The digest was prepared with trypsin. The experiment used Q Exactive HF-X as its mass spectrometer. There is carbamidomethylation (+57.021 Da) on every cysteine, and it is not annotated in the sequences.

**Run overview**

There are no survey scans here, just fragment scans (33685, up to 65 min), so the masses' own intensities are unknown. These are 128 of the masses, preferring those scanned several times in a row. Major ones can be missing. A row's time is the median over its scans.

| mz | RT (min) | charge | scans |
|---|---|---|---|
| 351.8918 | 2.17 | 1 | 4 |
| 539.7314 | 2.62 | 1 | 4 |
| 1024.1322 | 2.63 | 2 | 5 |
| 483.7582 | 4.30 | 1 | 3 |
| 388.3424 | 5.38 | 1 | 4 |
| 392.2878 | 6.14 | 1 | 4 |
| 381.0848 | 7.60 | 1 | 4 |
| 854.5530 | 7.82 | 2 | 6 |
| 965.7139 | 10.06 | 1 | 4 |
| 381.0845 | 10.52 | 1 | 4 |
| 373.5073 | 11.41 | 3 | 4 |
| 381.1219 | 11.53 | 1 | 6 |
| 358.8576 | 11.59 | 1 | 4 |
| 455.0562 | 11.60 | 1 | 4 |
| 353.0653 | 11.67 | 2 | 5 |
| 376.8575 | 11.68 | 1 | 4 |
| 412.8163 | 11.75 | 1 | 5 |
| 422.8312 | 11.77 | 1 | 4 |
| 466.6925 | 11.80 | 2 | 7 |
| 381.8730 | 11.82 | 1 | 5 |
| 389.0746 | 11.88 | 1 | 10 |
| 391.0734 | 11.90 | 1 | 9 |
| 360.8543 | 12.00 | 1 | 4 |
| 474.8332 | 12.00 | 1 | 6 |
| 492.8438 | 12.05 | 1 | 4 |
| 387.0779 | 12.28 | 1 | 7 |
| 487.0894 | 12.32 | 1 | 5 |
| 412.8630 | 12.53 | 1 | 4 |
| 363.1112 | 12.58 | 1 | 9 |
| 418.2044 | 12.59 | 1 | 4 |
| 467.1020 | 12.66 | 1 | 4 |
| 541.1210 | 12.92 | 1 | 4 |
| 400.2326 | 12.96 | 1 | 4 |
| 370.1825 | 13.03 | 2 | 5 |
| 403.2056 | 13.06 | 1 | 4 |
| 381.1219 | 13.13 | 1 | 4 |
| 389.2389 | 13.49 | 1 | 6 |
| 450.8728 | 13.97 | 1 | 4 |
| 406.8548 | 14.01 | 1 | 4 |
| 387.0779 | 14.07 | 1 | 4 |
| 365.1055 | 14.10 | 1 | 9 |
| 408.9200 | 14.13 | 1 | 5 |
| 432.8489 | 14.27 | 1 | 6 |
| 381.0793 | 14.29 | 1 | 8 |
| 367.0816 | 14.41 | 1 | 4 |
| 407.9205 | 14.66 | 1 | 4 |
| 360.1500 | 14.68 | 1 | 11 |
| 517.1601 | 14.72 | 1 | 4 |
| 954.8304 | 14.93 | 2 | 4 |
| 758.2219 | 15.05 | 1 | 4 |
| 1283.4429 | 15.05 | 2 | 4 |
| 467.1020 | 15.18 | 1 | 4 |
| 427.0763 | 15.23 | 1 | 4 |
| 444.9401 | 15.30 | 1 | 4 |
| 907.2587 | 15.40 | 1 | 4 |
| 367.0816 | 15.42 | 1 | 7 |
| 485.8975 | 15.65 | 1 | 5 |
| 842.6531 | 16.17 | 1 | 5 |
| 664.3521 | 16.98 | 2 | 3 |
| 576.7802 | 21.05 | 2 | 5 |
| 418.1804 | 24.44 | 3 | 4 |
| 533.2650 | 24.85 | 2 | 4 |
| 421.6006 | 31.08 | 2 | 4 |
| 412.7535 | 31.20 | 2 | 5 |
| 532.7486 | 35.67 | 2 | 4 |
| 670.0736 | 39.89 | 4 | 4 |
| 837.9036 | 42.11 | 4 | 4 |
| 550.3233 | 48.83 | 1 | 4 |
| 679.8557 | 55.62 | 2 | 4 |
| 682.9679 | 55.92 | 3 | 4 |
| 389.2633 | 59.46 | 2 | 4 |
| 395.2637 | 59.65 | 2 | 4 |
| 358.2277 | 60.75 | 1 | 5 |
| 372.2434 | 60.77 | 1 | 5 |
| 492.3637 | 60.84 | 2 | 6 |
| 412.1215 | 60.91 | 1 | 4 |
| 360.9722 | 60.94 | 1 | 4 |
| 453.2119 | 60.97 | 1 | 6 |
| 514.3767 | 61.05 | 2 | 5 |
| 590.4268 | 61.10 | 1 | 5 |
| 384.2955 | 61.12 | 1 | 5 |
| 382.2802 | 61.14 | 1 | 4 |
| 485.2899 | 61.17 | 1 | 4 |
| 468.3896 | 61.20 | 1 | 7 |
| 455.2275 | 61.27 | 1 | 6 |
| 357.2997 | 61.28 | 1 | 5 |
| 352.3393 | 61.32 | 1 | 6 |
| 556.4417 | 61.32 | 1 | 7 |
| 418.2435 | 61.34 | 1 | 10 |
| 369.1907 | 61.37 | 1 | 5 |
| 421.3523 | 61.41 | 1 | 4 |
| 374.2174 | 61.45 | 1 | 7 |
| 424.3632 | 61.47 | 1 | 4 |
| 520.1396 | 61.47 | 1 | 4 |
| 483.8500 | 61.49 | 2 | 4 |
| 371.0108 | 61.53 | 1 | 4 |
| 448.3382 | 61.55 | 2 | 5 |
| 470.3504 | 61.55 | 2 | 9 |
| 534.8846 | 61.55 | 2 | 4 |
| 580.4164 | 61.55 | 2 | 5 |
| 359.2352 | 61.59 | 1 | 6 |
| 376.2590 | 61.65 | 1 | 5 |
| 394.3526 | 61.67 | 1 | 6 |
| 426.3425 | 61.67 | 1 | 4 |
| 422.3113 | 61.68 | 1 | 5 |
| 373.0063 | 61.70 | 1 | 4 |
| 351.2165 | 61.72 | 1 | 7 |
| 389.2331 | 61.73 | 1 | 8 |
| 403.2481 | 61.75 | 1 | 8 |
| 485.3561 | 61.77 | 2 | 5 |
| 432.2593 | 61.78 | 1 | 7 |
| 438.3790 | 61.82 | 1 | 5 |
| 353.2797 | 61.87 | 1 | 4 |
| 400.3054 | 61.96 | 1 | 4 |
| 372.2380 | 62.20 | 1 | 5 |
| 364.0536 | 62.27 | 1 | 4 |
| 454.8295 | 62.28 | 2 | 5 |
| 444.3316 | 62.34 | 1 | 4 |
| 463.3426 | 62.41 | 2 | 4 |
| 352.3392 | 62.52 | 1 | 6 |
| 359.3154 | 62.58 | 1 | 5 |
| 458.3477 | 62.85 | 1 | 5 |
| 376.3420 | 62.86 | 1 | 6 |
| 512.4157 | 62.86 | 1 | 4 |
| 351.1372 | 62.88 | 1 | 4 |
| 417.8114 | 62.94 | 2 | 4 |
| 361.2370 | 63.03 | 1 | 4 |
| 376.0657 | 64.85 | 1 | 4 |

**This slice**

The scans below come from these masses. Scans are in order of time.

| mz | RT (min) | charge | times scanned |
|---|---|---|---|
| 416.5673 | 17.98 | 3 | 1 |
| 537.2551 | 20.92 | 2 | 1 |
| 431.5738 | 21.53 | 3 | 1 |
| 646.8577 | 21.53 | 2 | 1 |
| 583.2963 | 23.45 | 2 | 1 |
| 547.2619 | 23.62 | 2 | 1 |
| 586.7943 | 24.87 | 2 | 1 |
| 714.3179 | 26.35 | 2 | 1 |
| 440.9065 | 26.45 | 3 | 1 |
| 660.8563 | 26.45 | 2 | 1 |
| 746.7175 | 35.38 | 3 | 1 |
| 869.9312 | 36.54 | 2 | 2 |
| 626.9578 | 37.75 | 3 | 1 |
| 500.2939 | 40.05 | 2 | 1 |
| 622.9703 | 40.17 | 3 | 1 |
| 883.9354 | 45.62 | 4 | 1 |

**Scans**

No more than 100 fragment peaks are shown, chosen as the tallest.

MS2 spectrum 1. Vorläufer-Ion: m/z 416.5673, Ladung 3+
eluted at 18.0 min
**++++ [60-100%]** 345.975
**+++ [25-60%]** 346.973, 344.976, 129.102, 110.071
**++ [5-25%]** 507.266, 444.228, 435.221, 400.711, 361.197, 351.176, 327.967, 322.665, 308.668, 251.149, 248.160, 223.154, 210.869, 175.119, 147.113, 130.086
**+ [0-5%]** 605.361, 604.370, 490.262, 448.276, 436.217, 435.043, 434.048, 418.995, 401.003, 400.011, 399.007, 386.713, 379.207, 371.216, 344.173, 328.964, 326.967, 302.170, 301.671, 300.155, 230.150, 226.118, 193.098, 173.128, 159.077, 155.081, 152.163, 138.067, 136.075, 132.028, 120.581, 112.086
Putative IDs: {"HIQQHGVSLTK": "confident, 99%"}
Fragment matches: immonium H at 110.071 | y1-18 at 129.102 | y1-17 at 130.086 | y1 at 147.113 | b6^2 at 351.176 | a2 at 223.154 | b8-18^2 at 435.221 | b8^2 at 444.228 | b5^2 at 322.665 | b2 at 251.149 | b7^2 at 400.711 | y2 at 248.160 | b4 at 507.266 | b3-18 at 361.197 | y6 at 604.370 | y7^2 at 371.216 | y4 at 448.276 | y2-18 at 230.150 | SLT internal at 302.170 | b3 at 379.207

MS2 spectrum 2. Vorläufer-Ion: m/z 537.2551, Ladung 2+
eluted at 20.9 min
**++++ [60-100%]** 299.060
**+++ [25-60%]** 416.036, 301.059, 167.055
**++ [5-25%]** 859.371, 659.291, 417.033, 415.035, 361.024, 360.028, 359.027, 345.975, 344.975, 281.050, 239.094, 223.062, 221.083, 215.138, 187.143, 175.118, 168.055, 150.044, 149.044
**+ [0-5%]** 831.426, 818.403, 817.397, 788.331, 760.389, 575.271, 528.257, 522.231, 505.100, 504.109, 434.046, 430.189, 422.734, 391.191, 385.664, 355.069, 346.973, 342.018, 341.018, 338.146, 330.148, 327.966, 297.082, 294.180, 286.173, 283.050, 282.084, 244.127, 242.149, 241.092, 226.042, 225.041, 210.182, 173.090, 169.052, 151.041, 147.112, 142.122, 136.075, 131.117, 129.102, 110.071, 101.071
Putative IDs: {"TIAEHMTDR": "fairly confident, 90%"}
Fragment matches: a2 at 187.143 | y7 at 859.371 | y1 at 175.118 | b2 at 215.138 | y5 at 659.291 | y5^2 at 330.148 | y7^2 at 430.189 | y4 at 522.231 | immonium H at 110.071 | y6 at 788.331 | y3 at 391.191 | b3 at 286.173 | y6-18^2 at 385.664

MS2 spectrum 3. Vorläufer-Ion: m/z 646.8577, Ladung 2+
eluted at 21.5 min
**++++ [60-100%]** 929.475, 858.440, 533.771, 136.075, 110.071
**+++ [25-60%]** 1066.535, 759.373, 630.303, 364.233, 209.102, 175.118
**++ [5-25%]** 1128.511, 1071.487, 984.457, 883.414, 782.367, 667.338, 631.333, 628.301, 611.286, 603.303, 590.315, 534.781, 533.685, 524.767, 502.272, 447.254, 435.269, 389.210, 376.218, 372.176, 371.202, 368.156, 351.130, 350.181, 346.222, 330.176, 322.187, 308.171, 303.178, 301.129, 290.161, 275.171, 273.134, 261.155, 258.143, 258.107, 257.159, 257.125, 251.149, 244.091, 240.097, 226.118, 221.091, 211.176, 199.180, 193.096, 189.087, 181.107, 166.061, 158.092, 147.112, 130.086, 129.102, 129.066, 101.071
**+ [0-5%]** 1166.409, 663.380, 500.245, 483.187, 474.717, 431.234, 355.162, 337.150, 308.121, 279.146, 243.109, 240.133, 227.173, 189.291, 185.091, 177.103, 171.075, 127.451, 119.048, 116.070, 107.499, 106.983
Putative IDs: {"IIHAVEQAQGAR": "confident, 99%"}
Fragment matches: y9 at 929.475 | y10^2 at 533.771 | immonium H at 110.071 | y8 at 858.440 | b3 at 364.233 | y7 at 759.373 | HA internal at 209.102 | y1 at 175.118 | y10 at 1066.535 | a2 at 199.180 | HA-28 internal at 181.107 | b4 at 435.269 | IH internal at 251.149 | EQ-18 internal at 240.097 | b3-18 at 346.222 | y10-18^2 at 524.767 | HAV internal at 308.171 | y5 at 502.272 | EQ internal at 258.107 | y3 at 303.178 | IHA internal at 322.187 | immonium Q at 101.071 | y11^2 at 590.315 | GA internal at 129.066 | y1-17 at 158.092 | AQG internal at 257.125 | b2 at 227.173 | b6 at 663.380 | y4 at 431.234
Further peaks fit a co-eluting peptide: YGSTTDGYATQK [z=2] - y1 at 147.112 | b2 at 221.091 | y2 at 275.171 | b3 at 308.121 | y3 at 376.218 | y4 at 447.254 | y6 at 667.338 | y7 at 782.367 | y8 at 883.414 | y9 at 984.457 | y10 at 1071.487 | y11 at 1128.511

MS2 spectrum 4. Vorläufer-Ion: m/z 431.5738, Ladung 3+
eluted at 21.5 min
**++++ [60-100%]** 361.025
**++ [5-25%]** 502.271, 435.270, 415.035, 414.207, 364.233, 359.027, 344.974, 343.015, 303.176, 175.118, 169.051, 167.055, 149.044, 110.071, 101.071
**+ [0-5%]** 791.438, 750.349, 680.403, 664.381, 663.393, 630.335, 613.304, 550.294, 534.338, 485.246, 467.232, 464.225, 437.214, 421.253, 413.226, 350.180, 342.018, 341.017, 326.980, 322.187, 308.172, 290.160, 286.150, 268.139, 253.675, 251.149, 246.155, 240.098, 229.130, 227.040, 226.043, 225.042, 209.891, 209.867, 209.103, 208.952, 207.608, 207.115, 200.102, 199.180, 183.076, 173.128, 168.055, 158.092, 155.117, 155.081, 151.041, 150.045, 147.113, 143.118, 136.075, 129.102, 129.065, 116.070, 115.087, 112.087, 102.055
Same neutral mass as scan 3, at another charge and at about the same time. Shared peaks include scan 3's b3, b4, y1, y3 and y5.
Putative IDs: {"IIHAVEQAQGAR": "confident, 99%"}
Fragment matches: y3 at 303.176 | y5 at 502.271 | y1 at 175.118 | b4 at 435.270 | b3 at 364.233 | immonium Q at 101.071 | y4-17 at 414.207 | immonium H at 110.071 | b5 at 534.338 | y1-17 at 158.092 | immonium E at 102.055 | b7 at 791.438 | y4-18 at 413.226 | IHA internal at 322.187 | HAVE internal at 437.214 | y6-17 at 613.304 | y2 at 246.155 | a2 at 199.180 | y3-17 at 286.150 | IHAV internal at 421.253 | y5-17 at 485.246 | immonium R-17 at 112.087 | y6 at 630.335 | HAV internal at 308.172 | y4-17^2 at 207.608 | y2-17 at 229.130

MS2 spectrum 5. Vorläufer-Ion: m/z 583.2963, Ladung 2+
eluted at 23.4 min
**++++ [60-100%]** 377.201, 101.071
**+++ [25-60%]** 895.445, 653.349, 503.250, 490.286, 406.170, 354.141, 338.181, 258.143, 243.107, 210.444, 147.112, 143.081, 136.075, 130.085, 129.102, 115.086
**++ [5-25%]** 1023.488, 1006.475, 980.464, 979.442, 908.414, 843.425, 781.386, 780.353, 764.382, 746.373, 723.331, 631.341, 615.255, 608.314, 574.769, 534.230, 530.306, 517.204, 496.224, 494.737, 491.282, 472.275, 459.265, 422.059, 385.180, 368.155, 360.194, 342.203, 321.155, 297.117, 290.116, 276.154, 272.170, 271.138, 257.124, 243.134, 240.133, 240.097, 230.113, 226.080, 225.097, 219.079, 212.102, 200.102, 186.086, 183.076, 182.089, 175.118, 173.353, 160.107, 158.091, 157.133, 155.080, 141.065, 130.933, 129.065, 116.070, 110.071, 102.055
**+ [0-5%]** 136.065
Putative IDs: {"AAQNQYITEK": "confident, 99%"}
Fragment matches: y3 at 377.201 | immonium Q at 101.071 | a2 at 115.086 | y7 at 895.445 | y1 at 147.112 | y1-18 at 129.102 | b2 at 143.081 | y4 at 490.286 | QN internal at 243.107 | y5 at 653.349 | immonium Y at 136.075 | y1-17 at 130.085 | y8-18^2 at 503.250 | NQY internal at 406.170 | y2-18 at 258.143 | y8-17 at 1006.475 | AQ internal at 200.102 | y2 at 276.154 | y6-17 at 764.382 | b3 at 271.138 | b4 at 385.180 | b4-17 at 368.155 | immonium E at 102.055 | QNQY internal at 534.230 | y4-18 at 472.275

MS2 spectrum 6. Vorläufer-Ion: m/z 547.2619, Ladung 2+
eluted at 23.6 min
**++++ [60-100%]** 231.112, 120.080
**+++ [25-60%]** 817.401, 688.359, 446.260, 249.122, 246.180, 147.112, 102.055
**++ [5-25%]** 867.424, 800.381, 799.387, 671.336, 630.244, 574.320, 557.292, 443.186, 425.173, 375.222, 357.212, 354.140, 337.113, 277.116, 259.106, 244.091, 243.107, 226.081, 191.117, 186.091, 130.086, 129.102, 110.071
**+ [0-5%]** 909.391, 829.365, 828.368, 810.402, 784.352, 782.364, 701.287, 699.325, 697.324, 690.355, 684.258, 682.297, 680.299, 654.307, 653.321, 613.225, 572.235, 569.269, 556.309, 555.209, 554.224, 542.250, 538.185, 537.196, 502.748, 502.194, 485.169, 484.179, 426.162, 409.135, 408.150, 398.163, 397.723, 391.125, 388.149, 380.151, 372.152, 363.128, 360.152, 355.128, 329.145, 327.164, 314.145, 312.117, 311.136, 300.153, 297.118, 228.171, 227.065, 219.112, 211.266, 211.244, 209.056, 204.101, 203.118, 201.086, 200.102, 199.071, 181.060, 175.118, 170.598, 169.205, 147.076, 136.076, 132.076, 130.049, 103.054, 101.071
Putative IDs: {"EFENQAEVK": "confident, 99%"}
Fragment matches: immonium F at 120.080 | a2 at 249.122 | y1 at 147.112 | y2 at 246.180 | a1 at 102.055 | y6 at 688.359 | y7 at 817.401 | y4 at 446.260 | b2-18 at 259.106 | y1-17 at 130.086 | y3-18 at 357.212 | y1-18 at 129.102 | EN-18 internal at 226.081 | y3 at 375.222 | NQ internal at 243.107 | ENQA internal at 443.186 | ENQ-18 internal at 354.140 | y5-17 at 557.292 | y7-17 at 800.381 | y5 at 574.320 | y7-18 at 799.387 | b2 at 277.116 | EN internal at 244.091 | b5-18 at 630.244 | y6-17 at 671.336 | y5-18 at 556.309 | b3-18 at 388.149 | AE internal at 201.086 | NQA internal at 314.145 | y2-18 at 228.171 | QAE internal at 329.145 | immonium Q at 101.071 | ENQ internal at 372.152 | QAE-18 internal at 311.136 | b4-18 at 502.194 | b6-18 at 701.287 | AEV internal at 300.153 | QA internal at 200.102

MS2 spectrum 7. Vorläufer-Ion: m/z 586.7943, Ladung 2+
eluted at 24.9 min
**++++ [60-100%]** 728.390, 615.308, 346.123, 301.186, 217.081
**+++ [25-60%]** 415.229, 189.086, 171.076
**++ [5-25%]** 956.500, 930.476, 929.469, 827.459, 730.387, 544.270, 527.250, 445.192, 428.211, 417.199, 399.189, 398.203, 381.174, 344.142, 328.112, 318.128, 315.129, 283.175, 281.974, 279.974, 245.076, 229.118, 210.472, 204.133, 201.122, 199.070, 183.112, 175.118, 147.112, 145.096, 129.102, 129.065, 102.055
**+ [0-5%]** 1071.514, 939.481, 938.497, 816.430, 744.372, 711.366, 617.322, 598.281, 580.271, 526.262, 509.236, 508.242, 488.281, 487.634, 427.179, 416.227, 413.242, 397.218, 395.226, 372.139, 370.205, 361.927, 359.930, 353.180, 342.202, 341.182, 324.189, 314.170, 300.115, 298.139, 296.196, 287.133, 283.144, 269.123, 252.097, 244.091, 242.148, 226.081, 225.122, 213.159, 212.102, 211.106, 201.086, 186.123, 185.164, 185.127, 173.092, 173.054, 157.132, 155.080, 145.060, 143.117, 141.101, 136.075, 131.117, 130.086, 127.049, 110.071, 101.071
Putative IDs: {"TDEVIAENPGK": "confident, 99%"}
Fragment matches: y3 at 301.186 | b2 at 217.081 | b3 at 346.123 | y7 at 728.390 | y6 at 615.308 | a2 at 189.086 | y4 at 415.229 | b4 at 445.192 | y8 at 827.459 | DE internal at 245.076 | y5 at 544.270 | EV-28 internal at 201.122 | y4-17 at 398.203 | b3-18 at 328.112 | y9 at 956.500 | y1-18 at 129.102 | EV internal at 229.118 | y3-18 at 283.175 | y2 at 204.133 | y1 at 147.112 | DEV internal at 344.142 | a4 at 417.199 | a3 at 318.128 | b2-18 at 199.070 | AEN internal at 315.129 | immonium E at 102.055 | IAEN internal at 428.211 | IA internal at 185.127 | b4-18 at 427.179 | VI internal at 213.159 | y1-17 at 130.086 | y7-17 at 711.366 | y5-18 at 526.262 | y4-18 at 397.218 | VI-28 internal at 185.164 | AE internal at 201.086 | y2-18 at 186.123 | AE-28 internal at 173.092 | EVI-18 internal at 324.189 | EN internal at 244.091 | NP internal at 212.102 | IA-28 internal at 157.132 | y6-17 at 598.281 | EV-18 internal at 211.106 | IAE internal at 314.170 | NPG internal at 269.123 | y9-17 at 939.481 | EVI internal at 342.202 | EN-18 internal at 226.081 | PG internal at 155.080 | y9-18 at 938.497

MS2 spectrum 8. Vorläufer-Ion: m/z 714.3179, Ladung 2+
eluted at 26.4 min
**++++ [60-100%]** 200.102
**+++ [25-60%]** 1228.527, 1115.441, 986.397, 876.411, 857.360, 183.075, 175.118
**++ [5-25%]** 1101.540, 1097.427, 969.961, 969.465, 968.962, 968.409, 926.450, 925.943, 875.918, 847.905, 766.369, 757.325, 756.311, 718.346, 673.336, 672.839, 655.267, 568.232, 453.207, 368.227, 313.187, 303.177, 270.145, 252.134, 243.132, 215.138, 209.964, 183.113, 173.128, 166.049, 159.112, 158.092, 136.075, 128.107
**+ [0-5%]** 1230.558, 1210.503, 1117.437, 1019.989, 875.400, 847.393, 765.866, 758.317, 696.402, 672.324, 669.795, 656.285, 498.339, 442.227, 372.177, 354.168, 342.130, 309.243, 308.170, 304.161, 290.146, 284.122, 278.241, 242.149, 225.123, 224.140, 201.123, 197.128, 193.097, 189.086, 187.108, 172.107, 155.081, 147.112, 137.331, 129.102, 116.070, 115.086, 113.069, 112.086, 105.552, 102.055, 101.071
Putative IDs: unidentified

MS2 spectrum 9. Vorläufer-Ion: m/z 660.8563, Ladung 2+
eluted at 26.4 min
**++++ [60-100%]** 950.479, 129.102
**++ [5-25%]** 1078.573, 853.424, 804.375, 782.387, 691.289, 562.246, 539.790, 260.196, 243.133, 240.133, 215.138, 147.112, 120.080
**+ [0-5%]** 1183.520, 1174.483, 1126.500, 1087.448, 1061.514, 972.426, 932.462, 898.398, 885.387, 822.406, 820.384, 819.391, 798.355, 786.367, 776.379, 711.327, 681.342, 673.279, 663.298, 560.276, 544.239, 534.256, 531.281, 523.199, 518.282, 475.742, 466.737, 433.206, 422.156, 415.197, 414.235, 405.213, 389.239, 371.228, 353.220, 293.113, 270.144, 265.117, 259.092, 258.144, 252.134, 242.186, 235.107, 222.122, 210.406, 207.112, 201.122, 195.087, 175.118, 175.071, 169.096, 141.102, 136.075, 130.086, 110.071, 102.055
Putative IDs: {"LEKPATYEEIK": "confident, 99%"}
Fragment matches: y1-18 at 129.102 | y8 at 950.479 | EK-18 internal at 240.133 | PATYEE internal at 691.289 | a2 at 215.138 | y9^2 at 539.790 | y1 at 147.112 | y2 at 260.196 | b2 at 243.133 | y7 at 853.424 | y6 at 782.387 | y9 at 1078.573 | PATYE internal at 562.246 | b8 at 932.462 | y8^2 at 475.742 | y1-17 at 130.086 | y5 at 681.342 | b3 at 371.228 | PAT internal at 270.144 | EK internal at 258.144 | y4 at 518.282 | y9-17^2 at 531.281 | YEE internal at 422.156 | immonium Y at 136.075 | y3 at 389.239 | PA internal at 169.096 | b9 at 1061.514 | immonium E at 102.055 | TYEE internal at 523.199 | y2-18 at 242.186 | b8^2 at 466.737 | b3-18 at 353.220 | PA-28 internal at 141.102 | PAT-18 internal at 252.134 | PATY internal at 433.206 | TY internal at 265.117 | YE internal at 293.113 | EE internal at 259.092

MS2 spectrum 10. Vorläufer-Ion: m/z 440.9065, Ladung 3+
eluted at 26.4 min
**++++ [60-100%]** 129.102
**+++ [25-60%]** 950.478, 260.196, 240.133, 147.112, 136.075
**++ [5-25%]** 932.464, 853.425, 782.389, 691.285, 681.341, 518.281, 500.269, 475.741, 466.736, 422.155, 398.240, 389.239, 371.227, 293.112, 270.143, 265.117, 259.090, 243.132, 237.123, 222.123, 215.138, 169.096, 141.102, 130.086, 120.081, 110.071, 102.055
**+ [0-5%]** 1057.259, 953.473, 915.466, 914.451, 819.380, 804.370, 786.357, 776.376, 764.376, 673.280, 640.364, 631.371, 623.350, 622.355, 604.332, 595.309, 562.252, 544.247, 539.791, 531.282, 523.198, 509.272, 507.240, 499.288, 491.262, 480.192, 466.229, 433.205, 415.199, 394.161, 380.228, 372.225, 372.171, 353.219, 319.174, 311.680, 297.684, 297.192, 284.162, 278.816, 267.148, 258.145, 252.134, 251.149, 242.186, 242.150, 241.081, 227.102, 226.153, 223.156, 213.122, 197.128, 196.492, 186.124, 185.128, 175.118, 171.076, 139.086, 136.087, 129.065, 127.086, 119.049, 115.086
The same neutral mass as scan 9, in a different charge state and at about the same time. Recurring here: that scan's y3, y4, y5, y6, y7, y8, y8^2 and y9^2.
Putative IDs: {"LEKPATYEEIK": "confident, 99%"}
Fragment matches: y1-18 at 129.102 | y8 at 950.478 | EK-18 internal at 240.133 | immonium Y at 136.075 | y1 at 147.112 | y2 at 260.196 | a2 at 215.138 | y4 at 518.281 | y5 at 681.341 | y1-17 at 130.086 | b3 at 371.227 | y8^2 at 475.741 | y6 at 782.389 | YEE internal at 422.155 | EE internal at 259.090 | immonium E at 102.055 | YE internal at 293.112 | y4-18 at 500.269 | y7 at 853.425 | PATYEE internal at 691.285 | b2 at 243.132 | PAT internal at 270.143 | y3 at 389.239 | PA internal at 169.096 | b8 at 932.464 | TY internal at 265.117 | PA-28 internal at 141.102 | KPAT internal at 398.240 | b8^2 at 466.736 | TY-28 internal at 237.123 | PAT-18 internal at 252.134 | y9^2 at 539.791 | b6 at 640.364 | TYEE internal at 523.198 | y2-18 at 242.186 | b3-18 at 353.219 | y10-18^2 at 595.309 | EK internal at 258.145 | b6-18 at 622.355 | PATY internal at 433.205 | TYE internal at 394.161 | b8-18 at 914.451 | KP internal at 226.153 | EE-18 internal at 241.081 | y6-18 at 764.376 | KPA internal at 297.192 | b6-18^2 at 311.680

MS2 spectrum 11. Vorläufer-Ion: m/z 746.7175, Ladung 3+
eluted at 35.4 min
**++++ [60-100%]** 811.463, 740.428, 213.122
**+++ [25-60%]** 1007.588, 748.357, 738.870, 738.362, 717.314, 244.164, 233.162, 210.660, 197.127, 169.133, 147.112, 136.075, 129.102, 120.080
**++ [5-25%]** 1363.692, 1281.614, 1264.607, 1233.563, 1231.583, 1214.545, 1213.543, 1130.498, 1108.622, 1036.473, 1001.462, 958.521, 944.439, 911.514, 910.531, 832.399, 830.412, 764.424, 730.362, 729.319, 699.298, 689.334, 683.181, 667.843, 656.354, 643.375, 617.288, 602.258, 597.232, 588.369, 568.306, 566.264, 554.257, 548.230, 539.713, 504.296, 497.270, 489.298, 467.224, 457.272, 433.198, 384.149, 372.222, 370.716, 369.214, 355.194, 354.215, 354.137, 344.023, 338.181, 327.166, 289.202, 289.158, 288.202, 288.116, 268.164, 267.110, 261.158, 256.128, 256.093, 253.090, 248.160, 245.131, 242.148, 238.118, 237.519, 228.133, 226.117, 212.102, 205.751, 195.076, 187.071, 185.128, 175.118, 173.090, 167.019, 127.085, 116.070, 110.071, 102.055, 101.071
Putative IDs: {"ISHESYLNGETPVAPSAIQPK": "confident, 99%"}
Fragment matches: y7 at 740.428 | y8 at 811.463 | y10 at 1007.588 | b6 at 717.314 | y2 at 244.164 | y1-18 at 129.102 | immonium Y at 136.075 | y1 at 147.112 | PSAIQ internal at 497.270 | y7^2 at 370.716 | PVA internal at 268.164 | b8 at 944.439 | b6-18 at 699.298 | immonium H at 110.071 | y9 at 910.531 | b10 at 1130.498 | immonium E at 102.055 | b9 at 1001.462 | b7 at 830.412 | b4 at 467.224 | b3 at 338.181 | y3-17 at 355.194 | TPVA internal at 369.214 | y3 at 372.222 | b11-18 M+1 at 1214.545 | b11-18 at 1213.543 | y11 at 1108.622 | y10^2 at 504.296 | b5 at 554.257 | y6 at 643.375 | APSA internal at 327.166 | APS-18 internal at 238.118 | SHE internal at 354.137 | GET internal at 288.116 | APS internal at 256.128 | immonium Q at 101.071

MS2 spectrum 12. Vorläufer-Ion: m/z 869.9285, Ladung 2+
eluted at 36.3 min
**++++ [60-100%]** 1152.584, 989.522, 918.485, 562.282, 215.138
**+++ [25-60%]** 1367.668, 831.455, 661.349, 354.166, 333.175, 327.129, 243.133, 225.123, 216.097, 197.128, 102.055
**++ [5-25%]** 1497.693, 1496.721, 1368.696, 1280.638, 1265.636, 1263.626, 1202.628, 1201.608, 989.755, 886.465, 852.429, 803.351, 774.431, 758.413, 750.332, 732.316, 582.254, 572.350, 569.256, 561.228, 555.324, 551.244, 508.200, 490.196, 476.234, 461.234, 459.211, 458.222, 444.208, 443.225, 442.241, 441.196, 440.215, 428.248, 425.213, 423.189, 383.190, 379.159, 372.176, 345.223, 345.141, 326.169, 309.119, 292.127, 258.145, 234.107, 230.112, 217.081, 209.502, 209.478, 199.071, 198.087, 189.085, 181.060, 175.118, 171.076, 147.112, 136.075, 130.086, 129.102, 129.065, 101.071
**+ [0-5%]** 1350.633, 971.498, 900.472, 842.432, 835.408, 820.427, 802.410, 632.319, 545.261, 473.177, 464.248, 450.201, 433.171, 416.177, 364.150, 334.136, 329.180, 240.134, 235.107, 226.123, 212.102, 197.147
Putative IDs: {"EIESQYASGLVTQGEK": "confident, 99%"}
Fragment matches: a2 at 215.138 | y10 at 989.522 | y9 at 918.485 | y5 at 562.282 | y11 at 1152.584 | y8 at 831.455 | b2-18 at 225.123 | b2 at 243.133 | y6 at 661.349 | ESQ-18 internal at 327.129 | b3-18 at 354.166 | y3 at 333.175 | SQ internal at 216.097 | a1 at 102.055 | y13 at 1367.668 | y4 at 461.234 | ES-18 internal at 199.071 | immonium Q at 101.071 | b3 at 372.176 | b4-18 at 441.196 | y1 at 147.112 | y4-17 at 444.208 | ESQ internal at 345.141 | SQ-18 internal at 198.087 | y7 at 774.431 | b5-18 at 569.256 | y12-17 at 1263.626 | b6-18 at 732.316 | ES internal at 217.081 | y1-18 at 129.102 | immonium Y at 136.075 | y4-18 at 443.225 | y2-18 at 258.145 | y12 at 1280.638 | SQY internal at 379.159 | IESQ internal at 458.222 | y1-17 at 130.086 | ESQY internal at 508.200 | TQ internal at 230.112 | b4 at 459.211 | ES-28 internal at 189.085 | b7-18 at 803.351 | y14 at 1496.721 | b6 at 750.332 | QY internal at 292.127 | YA internal at 235.107 | VTQ internal at 329.180 | TQGE internal at 416.177 | y9-18 at 900.472 | TQ-18 internal at 212.102

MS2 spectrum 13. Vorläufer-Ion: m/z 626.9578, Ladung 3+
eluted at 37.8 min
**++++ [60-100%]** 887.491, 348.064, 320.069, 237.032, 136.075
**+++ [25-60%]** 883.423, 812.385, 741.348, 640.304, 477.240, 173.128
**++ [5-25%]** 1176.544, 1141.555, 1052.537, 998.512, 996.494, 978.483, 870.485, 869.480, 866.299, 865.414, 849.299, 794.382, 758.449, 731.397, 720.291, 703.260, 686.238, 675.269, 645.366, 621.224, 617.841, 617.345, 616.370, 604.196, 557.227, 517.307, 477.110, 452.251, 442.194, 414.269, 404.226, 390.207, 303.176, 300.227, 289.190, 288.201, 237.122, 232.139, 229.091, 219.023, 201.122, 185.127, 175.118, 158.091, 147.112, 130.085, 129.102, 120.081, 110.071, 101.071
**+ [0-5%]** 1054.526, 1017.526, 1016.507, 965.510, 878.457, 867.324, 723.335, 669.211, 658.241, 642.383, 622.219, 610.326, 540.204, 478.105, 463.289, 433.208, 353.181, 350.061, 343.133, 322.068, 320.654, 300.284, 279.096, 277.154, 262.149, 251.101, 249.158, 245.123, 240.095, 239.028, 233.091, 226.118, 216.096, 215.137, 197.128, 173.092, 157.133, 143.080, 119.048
Putative IDs: {"YDNNNVYLAATYSQSR": "confident, 99%"}
Fragment matches: immonium Y at 136.075 | y6 at 741.348 | y4 at 477.240 | y5 at 640.304 | y8 at 883.423 | y7 at 812.385 | y1 at 175.118 | b6 at 720.291 | y8-18 at 865.414 | b5 at 621.224 | b6-17 at 703.260 | y7-18 at 794.382 | immonium Q at 101.071 | y10-18 at 1141.555 | y1-17 at 158.091 | b5-17 at 604.196 | y3 at 390.207 | y2 at 262.149 | a2 at 251.101 | b2 at 279.096 | y2-17 at 245.123 | NNN internal at 343.133 | y5^2 at 320.654 | y6-18 at 723.335 | y8-18^2 at 433.208

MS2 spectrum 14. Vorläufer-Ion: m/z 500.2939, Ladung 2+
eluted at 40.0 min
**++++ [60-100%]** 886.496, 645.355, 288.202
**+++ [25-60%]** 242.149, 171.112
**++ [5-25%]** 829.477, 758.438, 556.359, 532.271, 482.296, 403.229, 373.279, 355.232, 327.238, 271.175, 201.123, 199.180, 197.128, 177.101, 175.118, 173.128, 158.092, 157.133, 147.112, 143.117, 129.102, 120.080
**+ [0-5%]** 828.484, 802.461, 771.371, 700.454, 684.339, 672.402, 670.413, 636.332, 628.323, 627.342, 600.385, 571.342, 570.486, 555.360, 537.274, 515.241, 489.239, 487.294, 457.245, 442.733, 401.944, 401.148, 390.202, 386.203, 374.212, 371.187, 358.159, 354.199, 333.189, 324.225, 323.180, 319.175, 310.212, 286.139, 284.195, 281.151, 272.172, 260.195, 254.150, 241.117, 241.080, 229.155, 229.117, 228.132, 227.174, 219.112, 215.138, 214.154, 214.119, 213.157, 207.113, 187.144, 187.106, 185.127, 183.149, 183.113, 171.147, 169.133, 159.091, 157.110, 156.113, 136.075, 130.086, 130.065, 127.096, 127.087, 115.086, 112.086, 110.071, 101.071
Putative IDs: {"IGAIIEDIR": "confident, 99%"}
Fragment matches: y2 at 288.202 | y8 at 886.496 | y5 at 645.355 | b2 at 171.112 | b3 at 242.149 | y1 at 175.118 | y6 at 758.438 | y7 at 829.477 | y4 at 532.271 | a4 at 327.238 | a2 at 143.117 | AI-28 internal at 157.133 | y3 at 403.229 | DI-28 internal at 201.123 | b4 at 355.232 | y2-17 at 271.175 | y1-17 at 158.092 | II-28 internal at 199.180 | II internal at 227.174 | IED internal at 358.159 | a3 at 214.154 | AI internal at 185.127 | DI internal at 229.117 | immonium R-17 at 112.086 | y3-17 at 386.203 | y4-17 at 515.241 | y5^2 at 323.180 | y5-17 at 628.323 | y1-18 at 157.110 | y5-18 at 627.342

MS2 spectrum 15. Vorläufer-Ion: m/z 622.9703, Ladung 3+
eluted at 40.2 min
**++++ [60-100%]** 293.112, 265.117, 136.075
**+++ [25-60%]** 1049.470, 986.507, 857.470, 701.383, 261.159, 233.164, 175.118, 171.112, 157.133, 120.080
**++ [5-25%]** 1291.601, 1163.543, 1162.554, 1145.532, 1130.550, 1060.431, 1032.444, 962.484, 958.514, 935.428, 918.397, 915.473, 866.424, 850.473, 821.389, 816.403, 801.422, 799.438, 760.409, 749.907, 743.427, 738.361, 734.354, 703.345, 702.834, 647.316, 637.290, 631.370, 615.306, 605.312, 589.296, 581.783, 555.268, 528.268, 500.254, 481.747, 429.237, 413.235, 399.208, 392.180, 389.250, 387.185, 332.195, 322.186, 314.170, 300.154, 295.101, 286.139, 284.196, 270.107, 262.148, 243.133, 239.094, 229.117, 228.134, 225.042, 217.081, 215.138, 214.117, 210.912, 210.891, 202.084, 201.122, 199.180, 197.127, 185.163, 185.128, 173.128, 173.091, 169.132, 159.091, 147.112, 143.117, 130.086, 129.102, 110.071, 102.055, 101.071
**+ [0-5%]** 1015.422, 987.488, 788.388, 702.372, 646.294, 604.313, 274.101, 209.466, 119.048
Putative IDs: {"YEVALELNNSSFTHSR": "confident, 99%"}
Fragment matches: immonium Y at 136.075 | a2 at 265.117 | b2 at 293.112 | immonium F at 120.080 | y1 at 175.118 | y9 at 1049.470 | y8 at 935.428 | y7 at 821.389 | y6 at 734.354 | y3 at 399.208 | y10 at 1162.554 | immonium H at 110.071 | y4 at 500.254 | ALE internal at 314.170 | y5 at 647.316 | immonium E at 102.055 | y2 at 262.148 | b3 at 392.180 | y10^2 at 581.783 | EVAL internal at 413.235 | y9-17 at 1032.444 | EVA internal at 300.154 | y11 at 1291.601 | VAL internal at 284.196 | y11-18^2 at 637.290 | y10-17 at 1145.532 | y8-17 at 918.397 | y13^2 at 738.361

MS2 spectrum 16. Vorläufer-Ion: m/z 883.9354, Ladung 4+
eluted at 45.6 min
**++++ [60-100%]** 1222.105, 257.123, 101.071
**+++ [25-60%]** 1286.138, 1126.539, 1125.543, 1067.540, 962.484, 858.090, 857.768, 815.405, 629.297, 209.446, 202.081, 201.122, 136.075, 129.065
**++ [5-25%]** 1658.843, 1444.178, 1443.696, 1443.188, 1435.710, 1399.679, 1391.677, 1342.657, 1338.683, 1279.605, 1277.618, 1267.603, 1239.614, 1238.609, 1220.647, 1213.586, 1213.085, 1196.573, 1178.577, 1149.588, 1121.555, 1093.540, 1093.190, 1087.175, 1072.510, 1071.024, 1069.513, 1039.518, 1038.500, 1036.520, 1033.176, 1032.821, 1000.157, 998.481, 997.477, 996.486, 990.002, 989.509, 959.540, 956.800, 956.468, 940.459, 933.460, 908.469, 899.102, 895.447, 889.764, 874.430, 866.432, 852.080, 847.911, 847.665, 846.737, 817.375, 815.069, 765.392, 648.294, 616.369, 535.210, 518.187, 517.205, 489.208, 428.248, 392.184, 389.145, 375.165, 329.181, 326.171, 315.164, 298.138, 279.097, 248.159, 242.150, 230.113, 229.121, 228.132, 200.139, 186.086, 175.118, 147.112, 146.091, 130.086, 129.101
Putative IDs: {"AGQYDLSNLQSNTYYRPSWTQTWRPGITTK": "confident, 99%"}
Fragment matches: a2 at 101.071 | y20^2 at 1222.105 | b3 at 257.123 | y21^2 at 1286.138 | SN internal at 202.081 | b2 at 129.065 | y24^3 at 962.484 | immonium Y at 136.075 | y20^3 M+1 at 815.405 | LS internal at 201.122 | y21^3 at 857.768 | y19^2 at 1178.577 | GQ internal at 186.086 | y20-17^2 at 1213.586 | LSN internal at 315.164 | LQS internal at 329.181 | b5 at 535.210 | y17^2 at 1071.024 | y22^3 at 895.447 | y21-17^2 at 1277.618 | y22^2 at 1342.657 | y18^2 at 1121.555 | YD internal at 279.097 | y1-18 at 129.101 | LSNL internal at 428.248 | y24^2 M+1 at 1443.696 | LQ internal at 242.150 | TQ internal at 230.113 | y20^3 at 815.069 | y26^3 at 1038.500 | y1 at 147.112 | NL-28 internal at 200.139 | y6 at 616.369 | b5-18 at 517.205 | y2 at 248.159 | b22-17^2 at 1279.605 | y25^3 at 1000.157 | b5-17 at 518.187 | y1-17 at 130.086 | NL internal at 228.132 | y14 at 1658.843 | y23^3 at 933.460 | y23^2 at 1399.679 | b10-18 at 1072.510 | y20-18^2 at 1213.085 | b6 at 648.294 | y16^2 at 989.509 | SWT internal at 375.165 | y24^2 at 1443.188

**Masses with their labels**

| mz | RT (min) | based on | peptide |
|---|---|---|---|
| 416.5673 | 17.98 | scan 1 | HIQQHGVSLTK |
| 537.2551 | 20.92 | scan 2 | TIAEHMTDR |
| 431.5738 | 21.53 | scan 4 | IIHAVEQAQGAR |
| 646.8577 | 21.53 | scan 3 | IIHAVEQAQGAR |
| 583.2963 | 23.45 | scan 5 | AAQNQYITEK |
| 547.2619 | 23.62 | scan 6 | EFENQAEVK |
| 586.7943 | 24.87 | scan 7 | TDEVIAENPGK |
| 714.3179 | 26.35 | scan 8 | not assigned |
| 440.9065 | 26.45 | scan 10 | LEKPATYEEIK |
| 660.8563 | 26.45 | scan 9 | LEKPATYEEIK |
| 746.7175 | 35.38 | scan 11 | ISHESYLNGETPVAPSAIQPK |
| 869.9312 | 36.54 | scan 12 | EIESQYASGLVTQGEK |
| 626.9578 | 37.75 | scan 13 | YDNNNVYLAATYSQSR |
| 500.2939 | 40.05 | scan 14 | IGAIIEDIR |
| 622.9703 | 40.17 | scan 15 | YEVALELNNSSFTHSR |
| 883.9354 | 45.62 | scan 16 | AGQYDLSNLQSNTYYRPSWTQTWRPGITTK |